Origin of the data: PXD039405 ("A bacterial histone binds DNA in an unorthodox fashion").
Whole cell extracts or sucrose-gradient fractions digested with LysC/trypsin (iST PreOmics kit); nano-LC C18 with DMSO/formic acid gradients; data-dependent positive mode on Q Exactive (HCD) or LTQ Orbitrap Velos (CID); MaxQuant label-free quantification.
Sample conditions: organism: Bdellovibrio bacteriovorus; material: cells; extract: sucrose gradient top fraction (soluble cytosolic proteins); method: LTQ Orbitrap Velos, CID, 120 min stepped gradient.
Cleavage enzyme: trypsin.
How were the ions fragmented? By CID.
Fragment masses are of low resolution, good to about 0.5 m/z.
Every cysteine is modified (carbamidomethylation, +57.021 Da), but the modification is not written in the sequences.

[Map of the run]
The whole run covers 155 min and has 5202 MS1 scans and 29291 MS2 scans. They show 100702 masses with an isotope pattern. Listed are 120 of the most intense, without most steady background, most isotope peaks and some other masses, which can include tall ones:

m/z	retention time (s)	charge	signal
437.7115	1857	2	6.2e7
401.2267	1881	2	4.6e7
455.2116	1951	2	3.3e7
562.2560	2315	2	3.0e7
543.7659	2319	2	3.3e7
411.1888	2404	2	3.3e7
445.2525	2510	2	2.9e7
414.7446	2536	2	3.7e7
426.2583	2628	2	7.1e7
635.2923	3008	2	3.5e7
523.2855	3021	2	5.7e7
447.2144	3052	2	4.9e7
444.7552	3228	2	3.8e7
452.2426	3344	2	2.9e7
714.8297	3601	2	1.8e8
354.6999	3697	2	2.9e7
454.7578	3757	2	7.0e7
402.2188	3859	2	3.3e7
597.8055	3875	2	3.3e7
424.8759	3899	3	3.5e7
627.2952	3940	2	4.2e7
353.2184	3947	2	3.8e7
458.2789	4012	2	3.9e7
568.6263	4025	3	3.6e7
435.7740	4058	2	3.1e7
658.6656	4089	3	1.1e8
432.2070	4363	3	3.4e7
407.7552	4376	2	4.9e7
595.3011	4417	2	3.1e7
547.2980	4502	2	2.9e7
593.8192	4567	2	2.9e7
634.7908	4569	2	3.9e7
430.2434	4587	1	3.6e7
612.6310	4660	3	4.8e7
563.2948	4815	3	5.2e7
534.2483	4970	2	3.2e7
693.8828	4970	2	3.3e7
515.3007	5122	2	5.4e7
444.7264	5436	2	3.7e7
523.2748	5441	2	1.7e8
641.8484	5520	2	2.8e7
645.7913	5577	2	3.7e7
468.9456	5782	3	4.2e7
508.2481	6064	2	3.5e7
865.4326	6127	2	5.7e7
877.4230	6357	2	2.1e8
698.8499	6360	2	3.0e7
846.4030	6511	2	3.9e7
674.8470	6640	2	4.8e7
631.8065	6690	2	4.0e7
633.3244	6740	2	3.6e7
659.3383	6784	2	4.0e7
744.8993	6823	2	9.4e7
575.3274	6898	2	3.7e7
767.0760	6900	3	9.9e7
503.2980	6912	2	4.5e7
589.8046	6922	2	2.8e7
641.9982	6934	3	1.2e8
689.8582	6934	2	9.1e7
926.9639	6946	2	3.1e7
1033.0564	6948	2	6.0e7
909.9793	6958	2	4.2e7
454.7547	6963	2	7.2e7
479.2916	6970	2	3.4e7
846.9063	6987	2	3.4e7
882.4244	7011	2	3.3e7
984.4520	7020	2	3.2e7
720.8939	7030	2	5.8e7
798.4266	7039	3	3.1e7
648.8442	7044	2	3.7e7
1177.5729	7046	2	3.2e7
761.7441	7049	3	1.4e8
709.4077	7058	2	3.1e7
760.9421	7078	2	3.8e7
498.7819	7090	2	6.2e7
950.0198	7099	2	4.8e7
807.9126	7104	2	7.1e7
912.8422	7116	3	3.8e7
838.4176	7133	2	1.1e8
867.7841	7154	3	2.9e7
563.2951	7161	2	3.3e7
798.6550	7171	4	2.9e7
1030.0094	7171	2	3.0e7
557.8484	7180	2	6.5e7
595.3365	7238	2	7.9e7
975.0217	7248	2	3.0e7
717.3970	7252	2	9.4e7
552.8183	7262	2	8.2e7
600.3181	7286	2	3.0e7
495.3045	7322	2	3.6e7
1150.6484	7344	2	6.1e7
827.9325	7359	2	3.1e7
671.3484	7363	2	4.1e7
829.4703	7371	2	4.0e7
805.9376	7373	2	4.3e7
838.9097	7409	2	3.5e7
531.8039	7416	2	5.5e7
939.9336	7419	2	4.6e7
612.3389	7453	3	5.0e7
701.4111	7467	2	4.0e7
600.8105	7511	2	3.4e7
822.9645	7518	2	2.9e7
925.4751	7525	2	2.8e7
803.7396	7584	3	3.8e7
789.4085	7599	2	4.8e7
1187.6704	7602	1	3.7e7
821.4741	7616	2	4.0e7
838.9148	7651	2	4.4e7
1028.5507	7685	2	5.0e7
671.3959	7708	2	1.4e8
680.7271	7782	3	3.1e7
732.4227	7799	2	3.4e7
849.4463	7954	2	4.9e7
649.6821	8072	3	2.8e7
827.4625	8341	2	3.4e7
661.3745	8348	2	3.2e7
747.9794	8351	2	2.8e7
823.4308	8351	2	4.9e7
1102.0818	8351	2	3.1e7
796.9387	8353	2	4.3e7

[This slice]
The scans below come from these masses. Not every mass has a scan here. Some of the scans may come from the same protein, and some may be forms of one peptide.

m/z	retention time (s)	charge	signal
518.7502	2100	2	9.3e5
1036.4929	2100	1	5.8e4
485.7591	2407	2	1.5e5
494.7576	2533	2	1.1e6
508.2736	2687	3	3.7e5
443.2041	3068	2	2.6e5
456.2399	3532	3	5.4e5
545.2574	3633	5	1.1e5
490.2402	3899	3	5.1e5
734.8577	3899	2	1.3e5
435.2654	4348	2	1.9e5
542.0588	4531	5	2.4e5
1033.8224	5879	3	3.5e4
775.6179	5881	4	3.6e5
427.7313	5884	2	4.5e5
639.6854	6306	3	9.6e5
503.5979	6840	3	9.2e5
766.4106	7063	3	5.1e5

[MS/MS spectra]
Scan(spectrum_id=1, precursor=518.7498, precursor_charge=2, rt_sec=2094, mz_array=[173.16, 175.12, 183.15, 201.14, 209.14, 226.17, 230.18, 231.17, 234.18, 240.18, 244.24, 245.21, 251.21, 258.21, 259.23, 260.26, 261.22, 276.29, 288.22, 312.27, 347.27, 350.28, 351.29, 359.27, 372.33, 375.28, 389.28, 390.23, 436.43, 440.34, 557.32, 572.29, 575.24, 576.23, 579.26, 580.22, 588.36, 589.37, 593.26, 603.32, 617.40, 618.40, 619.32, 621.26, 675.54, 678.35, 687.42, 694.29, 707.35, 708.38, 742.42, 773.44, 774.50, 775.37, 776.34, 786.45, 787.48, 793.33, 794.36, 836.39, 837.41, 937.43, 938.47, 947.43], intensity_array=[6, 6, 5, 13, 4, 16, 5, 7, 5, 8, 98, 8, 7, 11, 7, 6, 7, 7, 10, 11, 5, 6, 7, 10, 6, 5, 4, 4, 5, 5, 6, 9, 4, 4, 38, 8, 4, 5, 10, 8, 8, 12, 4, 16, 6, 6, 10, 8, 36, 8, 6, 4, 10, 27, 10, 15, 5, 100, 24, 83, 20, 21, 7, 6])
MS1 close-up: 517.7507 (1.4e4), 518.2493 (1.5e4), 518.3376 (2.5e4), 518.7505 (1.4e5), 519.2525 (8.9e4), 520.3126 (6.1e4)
Fragment annotation:
| m/z | ion |
|---|---|
| 244.24 | y2 |
| 359.27 | y3 |
| 579.26 | y5 |
| 707.35 | y6 |
| 836.39 | y7 |
| 937.43 | y8 |
| 201.14 | b2 |
| 621.26 | b5 |
| 678.35 | b6 |
| 793.33 | b7 |
| 226.17 | y2-H2O |
| 183.15 | b2-H2O |
| 312.27 | b3-H2O |
| 603.32 | b5-H2O |
| 775.37 | b7-H2O |
| 173.16 | a2 |
| 593.26 | a5 |
| 580.22 | y5 13C |
| 708.38 | y6 13C |
| 794.36 | b7 13C |
| 837.41 | y7 13C |
| 938.47 | y8 13C |
Likeliest peptide: VTEQYGDPK - near certain, 99%

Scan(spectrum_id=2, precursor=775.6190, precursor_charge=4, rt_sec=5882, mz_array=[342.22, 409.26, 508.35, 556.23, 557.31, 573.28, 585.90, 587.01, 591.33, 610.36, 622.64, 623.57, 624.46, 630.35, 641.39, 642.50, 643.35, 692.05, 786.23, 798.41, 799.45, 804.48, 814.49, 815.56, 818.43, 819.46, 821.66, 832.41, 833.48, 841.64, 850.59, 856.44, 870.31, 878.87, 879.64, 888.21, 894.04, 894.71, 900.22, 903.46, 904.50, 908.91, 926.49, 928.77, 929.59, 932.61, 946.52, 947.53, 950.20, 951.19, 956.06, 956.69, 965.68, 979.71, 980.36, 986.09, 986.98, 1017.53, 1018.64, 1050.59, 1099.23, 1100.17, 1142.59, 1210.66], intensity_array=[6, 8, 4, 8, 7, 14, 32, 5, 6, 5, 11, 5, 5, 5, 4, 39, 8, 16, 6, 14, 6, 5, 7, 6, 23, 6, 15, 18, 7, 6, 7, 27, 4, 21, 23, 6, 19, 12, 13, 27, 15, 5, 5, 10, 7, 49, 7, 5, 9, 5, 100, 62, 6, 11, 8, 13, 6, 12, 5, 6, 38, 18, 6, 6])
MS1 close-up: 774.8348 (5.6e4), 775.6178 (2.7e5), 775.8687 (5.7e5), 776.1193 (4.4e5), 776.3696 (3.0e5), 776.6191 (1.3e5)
Fragment annotation:
| m/z | ion |
|---|---|
| 573.28 | y4 |
| 798.41 | y7 |
| 585.90 | y11²⁺ |
| 642.50 | y12²⁺ |
| 692.05 | y13²⁺ |
| 821.66 | y16²⁺ |
| 878.87 | y17²⁺ |
| 928.77 | y18²⁺ |
| 986.09 | y19²⁺ |
| 1050.59 | y20²⁺ |
| 1099.23 | y21²⁺ |
| 818.43 | y23³⁺ |
| 856.44 | y24³⁺ |
| 894.04 | y25³⁺ |
| 932.61 | y26³⁺ |
| 956.06 | y27³⁺ |
| 979.71 | y28³⁺ |
| 804.48 | b7 |
| 903.46 | b8 |
| 908.91 | b17²⁺ |
| 965.68 | b18²⁺ |
| 409.26 | y3-NH3 |
| 900.22 | b17-H2O²⁺ |
| 956.69 | b18-H2O²⁺ |
| 799.45 | y7 13C |
| 904.50 | b8 13C |
Likeliest peptide: YAADLNRVPEDVDATSVIGNSNPAGM[Oxidation]HNR - near certain, 99%

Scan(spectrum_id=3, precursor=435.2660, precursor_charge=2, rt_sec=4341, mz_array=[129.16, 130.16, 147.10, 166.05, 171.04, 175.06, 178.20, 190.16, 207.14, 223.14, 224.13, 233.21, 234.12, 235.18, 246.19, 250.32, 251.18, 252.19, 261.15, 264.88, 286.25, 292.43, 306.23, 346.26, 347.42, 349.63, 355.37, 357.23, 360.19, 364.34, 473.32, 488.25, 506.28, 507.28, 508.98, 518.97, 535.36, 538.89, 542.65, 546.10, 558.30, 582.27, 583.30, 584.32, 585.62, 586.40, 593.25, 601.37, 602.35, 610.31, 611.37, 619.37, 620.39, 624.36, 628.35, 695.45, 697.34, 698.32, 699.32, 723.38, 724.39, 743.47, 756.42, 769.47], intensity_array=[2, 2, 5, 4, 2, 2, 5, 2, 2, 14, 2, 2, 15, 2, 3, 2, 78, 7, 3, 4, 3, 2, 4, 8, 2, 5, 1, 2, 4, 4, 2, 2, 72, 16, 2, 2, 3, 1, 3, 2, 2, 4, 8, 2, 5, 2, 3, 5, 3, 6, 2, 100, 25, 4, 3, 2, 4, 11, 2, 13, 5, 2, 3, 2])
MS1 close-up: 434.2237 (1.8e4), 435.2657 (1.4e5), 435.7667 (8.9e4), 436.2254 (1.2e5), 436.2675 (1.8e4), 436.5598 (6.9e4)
Fragment annotation:
| m/z | ion |
|---|---|
| 147.10 | y1 |
| 246.19 | y2 |
| 506.28 | y4 |
| 619.37 | y5 |
| 756.42 | y6 |
| 251.18 | b2 |
| 364.34 | b3 |
| 624.36 | b5 |
| 723.38 | b6 |
| 130.16 | y1-NH3 |
| 601.37 | y5-H2O |
| 234.12 | b2-NH3 |
| 346.26 | b3-H2O |
| 223.14 | a2 |
| 507.28 | y4 13C |
| 620.39 | y5 13C |
| 724.39 | b6 13C |
Likeliest peptide: LHIPYVK - near certain, 99%

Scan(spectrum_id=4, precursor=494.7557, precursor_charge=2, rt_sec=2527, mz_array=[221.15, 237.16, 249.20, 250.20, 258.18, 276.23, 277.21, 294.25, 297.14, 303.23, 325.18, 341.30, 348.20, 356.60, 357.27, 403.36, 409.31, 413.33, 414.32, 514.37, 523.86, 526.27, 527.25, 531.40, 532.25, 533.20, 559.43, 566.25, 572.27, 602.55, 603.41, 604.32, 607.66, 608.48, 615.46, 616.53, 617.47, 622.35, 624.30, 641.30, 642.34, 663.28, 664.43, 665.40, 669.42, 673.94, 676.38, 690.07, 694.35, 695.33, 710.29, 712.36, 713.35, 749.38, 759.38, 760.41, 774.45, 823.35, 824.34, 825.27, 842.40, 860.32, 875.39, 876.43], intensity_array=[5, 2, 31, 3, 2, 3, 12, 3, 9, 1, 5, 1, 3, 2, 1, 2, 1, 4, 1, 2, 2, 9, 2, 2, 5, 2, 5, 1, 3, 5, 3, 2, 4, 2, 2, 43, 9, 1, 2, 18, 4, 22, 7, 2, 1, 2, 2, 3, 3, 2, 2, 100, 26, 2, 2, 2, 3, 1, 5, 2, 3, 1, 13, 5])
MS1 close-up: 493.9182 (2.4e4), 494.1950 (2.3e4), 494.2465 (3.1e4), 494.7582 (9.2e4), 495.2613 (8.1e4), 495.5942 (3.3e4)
Fragment annotation:
| m/z | ion |
|---|---|
| 276.23 | y2 |
| 413.33 | y3 |
| 526.27 | y4 |
| 641.30 | y5 |
| 712.36 | y6 |
| 875.39 | y7 |
| 277.21 | b2 |
| 348.20 | b3 |
| 842.40 | b7 |
| 624.30 | y5-NH3 |
| 694.35 | y6-H2O |
| 824.34 | b7-H2O |
| 249.20 | a2 |
| 414.32 | y3 13C |
| 527.25 | y4 13C |
| 642.34 | y5 13C |
| 825.27 | b7-H2O 13C |
| 876.43 | y7 13C |
Likeliest peptide: LYADLHEK - very likely, 90%

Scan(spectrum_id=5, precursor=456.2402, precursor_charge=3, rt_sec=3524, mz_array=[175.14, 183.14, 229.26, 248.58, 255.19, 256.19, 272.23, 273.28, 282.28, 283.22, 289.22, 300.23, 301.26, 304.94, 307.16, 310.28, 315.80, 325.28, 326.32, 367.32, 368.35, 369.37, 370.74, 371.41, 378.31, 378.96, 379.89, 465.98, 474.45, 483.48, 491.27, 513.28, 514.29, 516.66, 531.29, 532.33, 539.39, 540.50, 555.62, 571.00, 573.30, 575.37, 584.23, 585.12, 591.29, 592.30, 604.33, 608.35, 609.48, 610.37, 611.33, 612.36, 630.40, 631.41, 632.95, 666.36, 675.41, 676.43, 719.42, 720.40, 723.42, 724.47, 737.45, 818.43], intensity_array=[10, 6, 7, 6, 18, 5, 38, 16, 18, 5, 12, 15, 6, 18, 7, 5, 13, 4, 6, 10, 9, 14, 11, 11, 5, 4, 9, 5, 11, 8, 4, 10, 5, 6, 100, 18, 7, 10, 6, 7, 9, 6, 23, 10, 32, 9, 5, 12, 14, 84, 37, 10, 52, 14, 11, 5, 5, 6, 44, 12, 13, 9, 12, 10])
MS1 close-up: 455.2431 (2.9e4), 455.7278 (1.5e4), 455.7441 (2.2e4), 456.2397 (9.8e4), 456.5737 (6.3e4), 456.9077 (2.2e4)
Fragment annotation:
| m/z | ion |
|---|---|
| 175.14 | y1 |
| 289.22 | y2 |
| 531.29 | y4 |
| 630.40 | y5 |
| 315.80 | y5²⁺ |
| 379.89 | y6²⁺ |
| 609.48 | b5 |
| 737.45 | b6 |
| 369.37 | b6²⁺ |
| 483.48 | b8²⁺ |
| 513.28 | y4-H2O |
| 610.37 | y10-H2O²⁺ |
| 591.29 | b5-H2O |
| 719.42 | b6-H2O |
| 818.43 | b7-H2O |
| 474.45 | b8-H2O²⁺ |
| 370.74 | y6-H2O²⁺ or y9³⁺ |
| 532.33 | y4 13C |
| 592.30 | b5-H2O 13C |
| 631.41 | y5 13C |
| 720.40 | b6-H2O 13C |
Likeliest peptide: EQHTLQVELNR - near certain, 99%

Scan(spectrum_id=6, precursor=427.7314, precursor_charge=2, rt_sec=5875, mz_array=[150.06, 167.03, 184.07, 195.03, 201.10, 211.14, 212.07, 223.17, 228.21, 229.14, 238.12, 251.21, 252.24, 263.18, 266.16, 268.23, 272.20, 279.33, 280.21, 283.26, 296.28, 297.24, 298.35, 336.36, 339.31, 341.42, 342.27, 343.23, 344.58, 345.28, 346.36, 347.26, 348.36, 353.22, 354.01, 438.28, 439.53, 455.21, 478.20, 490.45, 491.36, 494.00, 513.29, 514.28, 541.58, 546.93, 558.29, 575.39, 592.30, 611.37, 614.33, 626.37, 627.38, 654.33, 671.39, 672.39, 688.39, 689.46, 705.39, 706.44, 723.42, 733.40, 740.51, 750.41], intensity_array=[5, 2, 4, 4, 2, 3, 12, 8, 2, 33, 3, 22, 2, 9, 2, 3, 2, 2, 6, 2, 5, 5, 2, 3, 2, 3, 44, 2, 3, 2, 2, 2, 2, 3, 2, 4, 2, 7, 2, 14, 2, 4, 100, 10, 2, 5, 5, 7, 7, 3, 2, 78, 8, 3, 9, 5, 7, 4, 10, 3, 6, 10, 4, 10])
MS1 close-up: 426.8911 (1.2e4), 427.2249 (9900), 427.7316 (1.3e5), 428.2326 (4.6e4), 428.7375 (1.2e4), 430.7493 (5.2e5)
Fragment annotation:
| m/z | ion |
|---|---|
| 150.06 | y1 |
| 263.18 | y2 |
| 513.29 | y4 |
| 626.37 | y5 |
| 740.51 | y6 |
| 229.14 | b2 |
| 342.27 | b3 |
| 455.21 | b4 |
| 592.30 | b5 |
| 705.39 | b6 |
| 723.42 | y6-NH3 |
| 211.14 | b2-H2O |
| 212.07 | b2-NH3 |
| 438.28 | b4-NH3 |
| 575.39 | b5-NH3 |
| 688.39 | b6-NH3 |
| 201.10 | a2 |
| 514.28 | y4 13C |
| 627.38 | y5 13C |
| 706.44 | b6 13C |
Likeliest peptide: NNLLHIM - near certain, 99%

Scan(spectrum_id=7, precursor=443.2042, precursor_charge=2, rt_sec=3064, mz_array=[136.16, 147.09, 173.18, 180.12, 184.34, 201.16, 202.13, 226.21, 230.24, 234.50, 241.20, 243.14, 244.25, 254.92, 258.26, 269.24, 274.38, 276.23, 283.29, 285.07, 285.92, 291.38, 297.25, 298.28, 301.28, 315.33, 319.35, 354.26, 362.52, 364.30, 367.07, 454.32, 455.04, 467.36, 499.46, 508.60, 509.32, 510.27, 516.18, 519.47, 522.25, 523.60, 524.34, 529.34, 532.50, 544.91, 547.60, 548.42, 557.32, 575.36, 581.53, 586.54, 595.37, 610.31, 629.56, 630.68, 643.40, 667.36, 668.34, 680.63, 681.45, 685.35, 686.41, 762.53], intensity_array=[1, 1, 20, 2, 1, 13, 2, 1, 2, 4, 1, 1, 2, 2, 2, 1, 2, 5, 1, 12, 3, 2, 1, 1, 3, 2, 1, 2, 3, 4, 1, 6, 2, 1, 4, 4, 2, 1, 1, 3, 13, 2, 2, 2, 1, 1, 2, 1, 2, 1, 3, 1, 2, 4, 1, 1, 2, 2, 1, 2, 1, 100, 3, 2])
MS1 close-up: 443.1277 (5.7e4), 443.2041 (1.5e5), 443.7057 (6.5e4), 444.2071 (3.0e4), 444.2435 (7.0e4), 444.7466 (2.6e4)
Fragment annotation:
| m/z | ion |
|---|---|
| 276.23 | y2 |
| 522.25 | y4 |
| 685.35 | y5 |
| 201.16 | b2 |
| 364.30 | b3 |
| 610.31 | b5 |
| 258.26 | y2-H2O |
| 667.36 | y5-H2O |
| 173.18 | a2 |
| 686.41 | y5 13C |
Likeliest peptide: SLYMDEK - very likely, 95%

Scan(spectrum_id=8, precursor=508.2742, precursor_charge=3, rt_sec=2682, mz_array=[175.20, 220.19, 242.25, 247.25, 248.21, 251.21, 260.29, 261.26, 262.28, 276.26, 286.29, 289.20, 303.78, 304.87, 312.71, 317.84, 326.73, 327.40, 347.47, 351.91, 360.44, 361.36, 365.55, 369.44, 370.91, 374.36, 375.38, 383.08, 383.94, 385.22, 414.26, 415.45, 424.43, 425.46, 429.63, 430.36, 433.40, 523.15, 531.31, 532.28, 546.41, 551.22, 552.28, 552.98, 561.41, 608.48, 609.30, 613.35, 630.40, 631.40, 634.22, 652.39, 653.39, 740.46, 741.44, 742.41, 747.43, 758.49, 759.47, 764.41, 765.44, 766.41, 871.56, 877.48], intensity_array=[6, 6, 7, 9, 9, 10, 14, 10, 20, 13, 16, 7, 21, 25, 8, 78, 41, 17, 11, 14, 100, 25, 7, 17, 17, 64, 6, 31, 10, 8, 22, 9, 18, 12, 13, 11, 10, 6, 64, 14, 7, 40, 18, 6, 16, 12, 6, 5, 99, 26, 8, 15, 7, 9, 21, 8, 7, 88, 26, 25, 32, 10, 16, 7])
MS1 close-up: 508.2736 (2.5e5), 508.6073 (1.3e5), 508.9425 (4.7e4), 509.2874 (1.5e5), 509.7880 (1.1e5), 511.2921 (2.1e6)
Compared with scan 5, this peptide measures about 156.10 Da heavier. Recurring here: scan 5's y1, y2, y4 and y5. Moved by the same mass, divided by the ion's charge: that scan's b5 to 765.44 (b6 here), b8²⁺ to 561.41 (b9²⁺ here).
Fragment annotation:
| m/z | ion |
|---|---|
| 175.20 | y1 |
| 289.20 | y2 |
| 531.31 | y4 |
| 630.40 | y5 |
| 758.49 | y6 |
| 871.56 | y7 |
| 286.29 | b2 |
| 414.26 | b3 |
| 551.22 | b4 |
| 276.26 | b4²⁺ |
| 652.39 | b5 |
| 326.73 | b5²⁺ |
| 765.44 | b6 |
| 383.08 | b6²⁺ |
| 561.41 | b9²⁺ |
| 385.22 | y3-NH3 |
| 613.35 | y5-NH3 |
| 740.46 | y6-H2O |
| 741.44 | y6-NH3 |
| 546.41 | y9-H2O²⁺ |
| 747.43 | b6-H2O |
| 374.36 | b6-H2O²⁺ |
| 370.91 | y9³⁺ or y6-H2O²⁺ |
| 532.28 | y4 13C |
| 552.28 | b4 13C |
| 631.40 | y5 13C |
| 653.39 | b5 13C |
| 742.41 | y6-NH3 13C |
| 759.47 | y6 13C |
| 766.41 | b6 13C |
Likeliest peptide: REQHTLQVELNR - near certain, 99%

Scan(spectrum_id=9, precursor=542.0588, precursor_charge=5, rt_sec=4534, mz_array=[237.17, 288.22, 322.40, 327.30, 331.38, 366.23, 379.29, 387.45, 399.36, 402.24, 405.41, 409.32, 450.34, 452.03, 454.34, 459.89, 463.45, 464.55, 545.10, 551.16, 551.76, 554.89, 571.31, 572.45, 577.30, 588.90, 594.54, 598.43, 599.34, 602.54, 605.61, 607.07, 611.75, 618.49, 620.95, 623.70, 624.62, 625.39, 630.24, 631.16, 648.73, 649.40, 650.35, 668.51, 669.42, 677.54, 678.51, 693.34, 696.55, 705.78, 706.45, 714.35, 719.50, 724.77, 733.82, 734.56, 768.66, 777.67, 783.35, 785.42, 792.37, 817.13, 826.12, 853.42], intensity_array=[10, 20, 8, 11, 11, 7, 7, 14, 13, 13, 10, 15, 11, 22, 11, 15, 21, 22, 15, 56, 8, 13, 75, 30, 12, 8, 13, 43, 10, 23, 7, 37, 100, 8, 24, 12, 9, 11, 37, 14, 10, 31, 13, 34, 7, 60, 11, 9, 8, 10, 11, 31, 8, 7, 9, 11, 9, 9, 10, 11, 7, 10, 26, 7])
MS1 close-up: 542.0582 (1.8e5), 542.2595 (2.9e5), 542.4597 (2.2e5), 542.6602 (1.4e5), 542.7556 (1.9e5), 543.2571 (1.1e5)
Fragment annotation:
| m/z | ion |
|---|---|
| 288.22 | y2 |
| 571.31 | y5 |
| 598.43 | y10²⁺ |
| 733.82 | y13²⁺ |
| 777.67 | y14²⁺ |
| 826.12 | y15²⁺ |
| 551.16 | y15³⁺ |
| 402.24 | b3 |
| 630.24 | b5 |
| 463.45 | b8²⁺ |
| 577.30 | b10²⁺ |
| 620.95 | b11²⁺ |
| 705.78 | b13²⁺ |
| 724.77 | y13-H2O²⁺ |
| 237.17 | a2 |
| 452.03 | y12³⁺ or b12³⁺ |
| 677.54 | y12²⁺ or b12²⁺ |
| 572.45 | y5 13C |
| 631.16 | b5 13C |
Likeliest peptide: TYHIDAHSMPSLGTSEHRDPGELR - near certain, 99%

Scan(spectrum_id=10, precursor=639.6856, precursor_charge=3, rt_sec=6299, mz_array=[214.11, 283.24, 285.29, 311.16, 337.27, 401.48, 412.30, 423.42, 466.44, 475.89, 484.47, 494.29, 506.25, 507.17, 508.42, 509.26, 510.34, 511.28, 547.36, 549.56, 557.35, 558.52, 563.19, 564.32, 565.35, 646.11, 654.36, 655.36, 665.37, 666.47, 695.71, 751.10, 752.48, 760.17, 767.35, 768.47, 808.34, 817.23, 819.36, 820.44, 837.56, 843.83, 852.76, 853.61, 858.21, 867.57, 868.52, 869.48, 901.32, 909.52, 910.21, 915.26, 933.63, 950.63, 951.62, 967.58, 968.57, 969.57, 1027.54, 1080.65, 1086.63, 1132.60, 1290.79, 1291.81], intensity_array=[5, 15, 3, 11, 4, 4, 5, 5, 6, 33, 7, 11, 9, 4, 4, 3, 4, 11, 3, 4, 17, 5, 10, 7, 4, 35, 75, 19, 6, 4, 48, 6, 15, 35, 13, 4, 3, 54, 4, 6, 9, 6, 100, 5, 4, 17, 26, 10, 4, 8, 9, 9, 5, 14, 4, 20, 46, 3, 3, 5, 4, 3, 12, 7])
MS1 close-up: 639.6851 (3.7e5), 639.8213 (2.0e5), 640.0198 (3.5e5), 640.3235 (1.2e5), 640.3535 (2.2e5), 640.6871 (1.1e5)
Fragment annotation:
| m/z | ion |
|---|---|
| 557.35 | y5 |
| 654.36 | y6 |
| 767.35 | y7 |
| 868.52 | y8 |
| 967.58 | y9 |
| 484.47 | y9²⁺ |
| 1080.65 | y10 |
| 1290.79 | y12 |
| 646.11 | y12²⁺ |
| 695.71 | y13²⁺ |
| 760.17 | y14²⁺ |
| 817.23 | y15²⁺ |
| 852.76 | y16²⁺ |
| 909.52 | y17²⁺ |
| 214.11 | b2 |
| 285.29 | b3 |
| 837.56 | b8 |
| 950.63 | b9 |
| 475.89 | b9²⁺ |
| 751.10 | y14-H2O²⁺ |
| 510.34 | b5-H2O |
| 511.28 | b5-NH3 |
| 820.44 | b8-NH3 |
| 558.52 | y5 13C |
| 655.36 | y6 13C |
| 768.47 | y7 13C |
| 869.48 | y8 13C |
| 951.62 | b9 13C |
| 1291.81 | y12 13C |
Likeliest peptide: VNANEVPLIVTIPHSGEK - near certain, 99%

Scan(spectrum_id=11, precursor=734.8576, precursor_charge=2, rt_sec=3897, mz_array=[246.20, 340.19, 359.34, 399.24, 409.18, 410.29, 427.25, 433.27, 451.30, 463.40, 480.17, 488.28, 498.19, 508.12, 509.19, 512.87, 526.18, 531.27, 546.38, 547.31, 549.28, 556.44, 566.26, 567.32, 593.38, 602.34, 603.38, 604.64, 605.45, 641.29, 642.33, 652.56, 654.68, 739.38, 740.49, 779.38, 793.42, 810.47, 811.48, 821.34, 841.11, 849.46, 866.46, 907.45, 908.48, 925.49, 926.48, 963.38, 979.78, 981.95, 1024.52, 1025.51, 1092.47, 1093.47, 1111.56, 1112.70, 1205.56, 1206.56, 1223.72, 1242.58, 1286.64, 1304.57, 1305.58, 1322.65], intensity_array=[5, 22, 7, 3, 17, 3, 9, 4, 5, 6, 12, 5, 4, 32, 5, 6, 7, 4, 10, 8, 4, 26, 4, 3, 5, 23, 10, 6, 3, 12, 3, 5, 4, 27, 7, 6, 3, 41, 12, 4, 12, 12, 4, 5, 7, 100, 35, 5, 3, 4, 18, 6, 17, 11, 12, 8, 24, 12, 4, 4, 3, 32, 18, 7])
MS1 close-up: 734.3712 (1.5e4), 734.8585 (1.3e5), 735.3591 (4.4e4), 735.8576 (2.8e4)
Fragment annotation:
| m/z | ion |
|---|---|
| 246.20 | y2 |
| 359.34 | y3 |
| 488.28 | y4 |
| 602.34 | y5 |
| 739.38 | y6 |
| 810.47 | y7 |
| 925.49 | y8 |
| 463.40 | y8²⁺ |
| 1024.52 | y9 |
| 512.87 | y9²⁺ |
| 1111.56 | y10 |
| 556.44 | y10²⁺ |
| 1242.58 | y11 |
| 793.42 | y7-NH3 |
| 907.45 | y8-H2O |
| 908.48 | y8-NH3 |
| 340.19 | b3-H2O |
| 427.25 | b4-H2O |
| 526.18 | b5-H2O |
| 641.29 | b6-H2O |
| 849.46 | b8-H2O |
| 963.38 | b9-H2O |
| 1092.47 | b10-H2O |
| 1205.56 | b11-H2O |
| 1304.57 | b12-H2O |
| 603.38 | y5 13C |
| 642.33 | b6-H2O 13C |
| 740.49 | y6 13C |
| 811.48 | y7 13C |
| 926.48 | y8 13C |
| 1025.51 | y9 13C |
| 1093.47 | b10-H2O 13C |
| 1112.70 | y10 13C |
| 1206.56 | b11-H2O 13C |
Likeliest peptide: EPMSVDAHNELVK - near certain, 99%

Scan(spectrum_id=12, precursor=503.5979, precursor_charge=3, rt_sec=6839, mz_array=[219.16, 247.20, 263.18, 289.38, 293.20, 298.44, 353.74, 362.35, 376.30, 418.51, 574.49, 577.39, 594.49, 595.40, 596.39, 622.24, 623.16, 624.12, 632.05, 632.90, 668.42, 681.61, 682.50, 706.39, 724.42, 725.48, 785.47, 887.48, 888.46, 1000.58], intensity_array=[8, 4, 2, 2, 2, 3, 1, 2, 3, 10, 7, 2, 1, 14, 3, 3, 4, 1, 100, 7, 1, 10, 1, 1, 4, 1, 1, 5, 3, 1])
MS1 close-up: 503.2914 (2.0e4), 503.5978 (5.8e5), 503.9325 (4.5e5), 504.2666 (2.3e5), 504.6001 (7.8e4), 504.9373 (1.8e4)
Fragment annotation:
| m/z | ion |
|---|---|
| 595.40 | y5 |
| 298.44 | y5²⁺ |
| 724.42 | y6 |
| 887.48 | y7 |
| 1000.58 | y8 |
| 574.49 | y9²⁺ |
| 632.05 | y10²⁺ |
| 681.61 | y11²⁺ |
| 247.20 | b2 |
| 622.24 | b5 |
| 785.47 | b6 |
| 219.16 | a2 |
| 596.39 | y5 13C |
| 725.48 | y6 13C |
| 888.46 | y7 13C |
Likeliest peptide: FVDFLYEPTLHK - near certain, 99%

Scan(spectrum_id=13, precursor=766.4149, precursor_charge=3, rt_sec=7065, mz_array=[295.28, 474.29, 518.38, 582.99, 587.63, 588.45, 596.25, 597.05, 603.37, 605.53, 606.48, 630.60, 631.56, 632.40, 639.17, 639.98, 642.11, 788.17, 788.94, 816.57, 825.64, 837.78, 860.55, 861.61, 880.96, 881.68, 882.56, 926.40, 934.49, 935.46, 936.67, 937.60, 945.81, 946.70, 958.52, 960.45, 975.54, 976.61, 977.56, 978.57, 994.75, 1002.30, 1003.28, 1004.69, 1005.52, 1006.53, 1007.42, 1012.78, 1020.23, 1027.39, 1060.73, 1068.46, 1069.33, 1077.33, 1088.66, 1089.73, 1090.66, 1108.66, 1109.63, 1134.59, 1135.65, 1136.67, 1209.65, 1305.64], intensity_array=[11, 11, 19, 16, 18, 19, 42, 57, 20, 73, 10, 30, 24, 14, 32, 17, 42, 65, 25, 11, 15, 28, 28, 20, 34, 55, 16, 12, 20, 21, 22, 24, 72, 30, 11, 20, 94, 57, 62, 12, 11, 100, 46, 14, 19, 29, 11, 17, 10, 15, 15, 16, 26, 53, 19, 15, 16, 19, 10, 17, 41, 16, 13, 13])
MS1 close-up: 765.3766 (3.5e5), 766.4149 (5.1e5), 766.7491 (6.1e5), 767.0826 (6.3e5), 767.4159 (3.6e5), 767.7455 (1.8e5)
Fragment annotation: no assignments
Likeliest peptide: unidentified

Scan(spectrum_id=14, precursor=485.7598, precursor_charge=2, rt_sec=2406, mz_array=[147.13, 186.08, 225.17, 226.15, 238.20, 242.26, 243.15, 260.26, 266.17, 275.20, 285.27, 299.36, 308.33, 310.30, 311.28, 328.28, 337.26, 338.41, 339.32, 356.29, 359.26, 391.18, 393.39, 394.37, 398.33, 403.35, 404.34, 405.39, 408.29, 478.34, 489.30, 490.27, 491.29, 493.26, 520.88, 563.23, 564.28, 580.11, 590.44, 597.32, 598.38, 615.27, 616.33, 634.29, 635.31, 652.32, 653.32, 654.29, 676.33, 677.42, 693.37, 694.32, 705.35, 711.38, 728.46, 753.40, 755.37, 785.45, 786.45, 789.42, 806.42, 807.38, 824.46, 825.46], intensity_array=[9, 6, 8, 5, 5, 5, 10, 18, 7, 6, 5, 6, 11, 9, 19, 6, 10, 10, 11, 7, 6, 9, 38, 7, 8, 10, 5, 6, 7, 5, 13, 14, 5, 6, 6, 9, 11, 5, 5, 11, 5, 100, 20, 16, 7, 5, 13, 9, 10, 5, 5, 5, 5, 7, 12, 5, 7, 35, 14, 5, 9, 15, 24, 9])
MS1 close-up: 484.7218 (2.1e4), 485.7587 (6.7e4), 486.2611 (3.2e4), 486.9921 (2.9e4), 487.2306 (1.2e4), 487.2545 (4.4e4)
Fragment annotation:
| m/z | ion |
|---|---|
| 147.13 | y1 |
| 260.26 | y2 |
| 391.18 | y3 |
| 478.34 | y4 |
| 615.27 | y5 |
| 308.33 | y5²⁺ |
| 728.46 | y6 |
| 785.45 | y7 |
| 393.39 | y7²⁺ |
| 186.08 | b2 |
| 243.15 | b3 |
| 493.26 | b5 |
| 824.46 | b8 |
| 242.26 | y2-H2O |
| 597.32 | y5-H2O |
| 225.17 | b3-H2O |
| 563.23 | b6-NH3 |
| 693.37 | b7-H2O |
| 806.42 | b8-H2O |
| 807.38 | b8-NH3 |
| 328.28 | a4 |
| 616.33 | y5 13C |
| 786.45 | y7 13C |
| 825.46 | b8 13C |
Likeliest peptide: ANGLHSMLK - near certain, 99%

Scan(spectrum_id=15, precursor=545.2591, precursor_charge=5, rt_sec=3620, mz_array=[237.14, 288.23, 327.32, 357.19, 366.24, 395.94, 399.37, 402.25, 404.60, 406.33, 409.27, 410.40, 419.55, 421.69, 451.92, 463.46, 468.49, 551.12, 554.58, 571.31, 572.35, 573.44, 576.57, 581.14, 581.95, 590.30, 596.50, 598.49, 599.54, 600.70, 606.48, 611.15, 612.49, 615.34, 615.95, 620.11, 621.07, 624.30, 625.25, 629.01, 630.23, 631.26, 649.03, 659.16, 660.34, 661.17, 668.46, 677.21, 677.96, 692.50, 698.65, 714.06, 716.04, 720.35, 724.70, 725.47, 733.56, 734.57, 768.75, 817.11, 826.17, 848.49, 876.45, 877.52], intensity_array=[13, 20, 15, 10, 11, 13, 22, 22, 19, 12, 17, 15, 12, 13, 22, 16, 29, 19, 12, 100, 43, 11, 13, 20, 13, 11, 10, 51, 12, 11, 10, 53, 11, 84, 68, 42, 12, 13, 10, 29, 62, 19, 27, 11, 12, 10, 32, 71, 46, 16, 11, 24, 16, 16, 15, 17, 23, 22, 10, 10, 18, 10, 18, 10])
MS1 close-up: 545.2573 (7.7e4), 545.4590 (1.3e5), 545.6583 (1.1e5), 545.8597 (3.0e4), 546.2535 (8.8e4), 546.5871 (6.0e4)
Relative to scan 9, the neutral mass is about 16.00 Da heavier. Shared peaks include that scan's b3, b5, b8²⁺, y2, y5, y10²⁺ and y15²⁺. Moved by the same mass, divided by the ion's charge: scan 9's b13²⁺ to 714.06.
Fragment annotation:
| m/z | ion |
|---|---|
| 288.23 | y2 |
| 571.31 | y5 |
| 598.49 | y10²⁺ |
| 677.21 | y12²⁺ |
| 826.17 | y15²⁺ |
| 402.25 | b3 |
| 630.23 | b5 |
| 463.46 | b8²⁺ |
| 714.06 | b13²⁺ |
| 237.14 | a2 |
| 629.01 | b11²⁺ or y17³⁺ |
| 572.35 | y5 13C |
| 631.26 | b5 13C |
Likeliest peptide: TYHIDAHSM[Oxidation]PSLGTSEHRDPGELR - near certain, 99%

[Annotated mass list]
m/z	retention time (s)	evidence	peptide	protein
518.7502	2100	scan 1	VTEQYGDPK	Putative formiminoglutamase (Q6MMM4)
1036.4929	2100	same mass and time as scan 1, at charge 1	VTEQYGDPK	Putative formiminoglutamase (Q6MMM4)
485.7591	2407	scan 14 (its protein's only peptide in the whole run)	ANGLHSMLK	sufE (rests on one peptide)
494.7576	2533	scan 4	LYADLHEK	Putative formiminoglutamase (Q6MMM4)
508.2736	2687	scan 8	REQHTLQVELNR	Putative formiminoglutamase (Q6MMM4)
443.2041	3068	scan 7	SLYMDEK	Putative formiminoglutamase (Q6MMM4)
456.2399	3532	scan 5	EQHTLQVELNR	Putative formiminoglutamase (Q6MMM4)
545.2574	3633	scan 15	TYHIDAHSM[Oxidation]PSLGTSEHRDPGELR	Putative formiminoglutamase (Q6MMM4)
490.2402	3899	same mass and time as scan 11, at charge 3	EPMSVDAHNELVK	Putative formiminoglutamase (Q6MMM4)
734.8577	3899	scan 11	EPMSVDAHNELVK	Putative formiminoglutamase (Q6MMM4)
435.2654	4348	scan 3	LHIPYVK	Putative formiminoglutamase (Q6MMM4)
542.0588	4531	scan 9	TYHIDAHSMPSLGTSEHRDPGELR	Putative formiminoglutamase (Q6MMM4)
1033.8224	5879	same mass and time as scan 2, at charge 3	YAADLNRVPEDVDATSVIGNSNPAGM[Oxidation]HNR	Putative formiminoglutamase (Q6MMM4)
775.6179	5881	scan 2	YAADLNRVPEDVDATSVIGNSNPAGM[Oxidation]HNR	Putative formiminoglutamase (Q6MMM4)
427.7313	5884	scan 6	NNLLHIM	Putative formiminoglutamase (Q6MMM4)
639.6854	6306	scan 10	VNANEVPLIVTIPHSGEK	Putative formiminoglutamase (Q6MMM4)
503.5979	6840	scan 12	FVDFLYEPTLHK	Putative formiminoglutamase (Q6MMM4)
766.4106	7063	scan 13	unknown	-

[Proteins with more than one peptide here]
- Scans 1, 2, 3, 4, 5, 6, 7, 8, 9, 10, 11, 12 and 15: 12 peptides of Putative formiminoglutamase (Bd1603, Q6MMM4). These scans cover residues 16-33, 56-74, 80-108, 124-136, 149-156, 161-184, 227-254 and 279-285 of its 285 residues.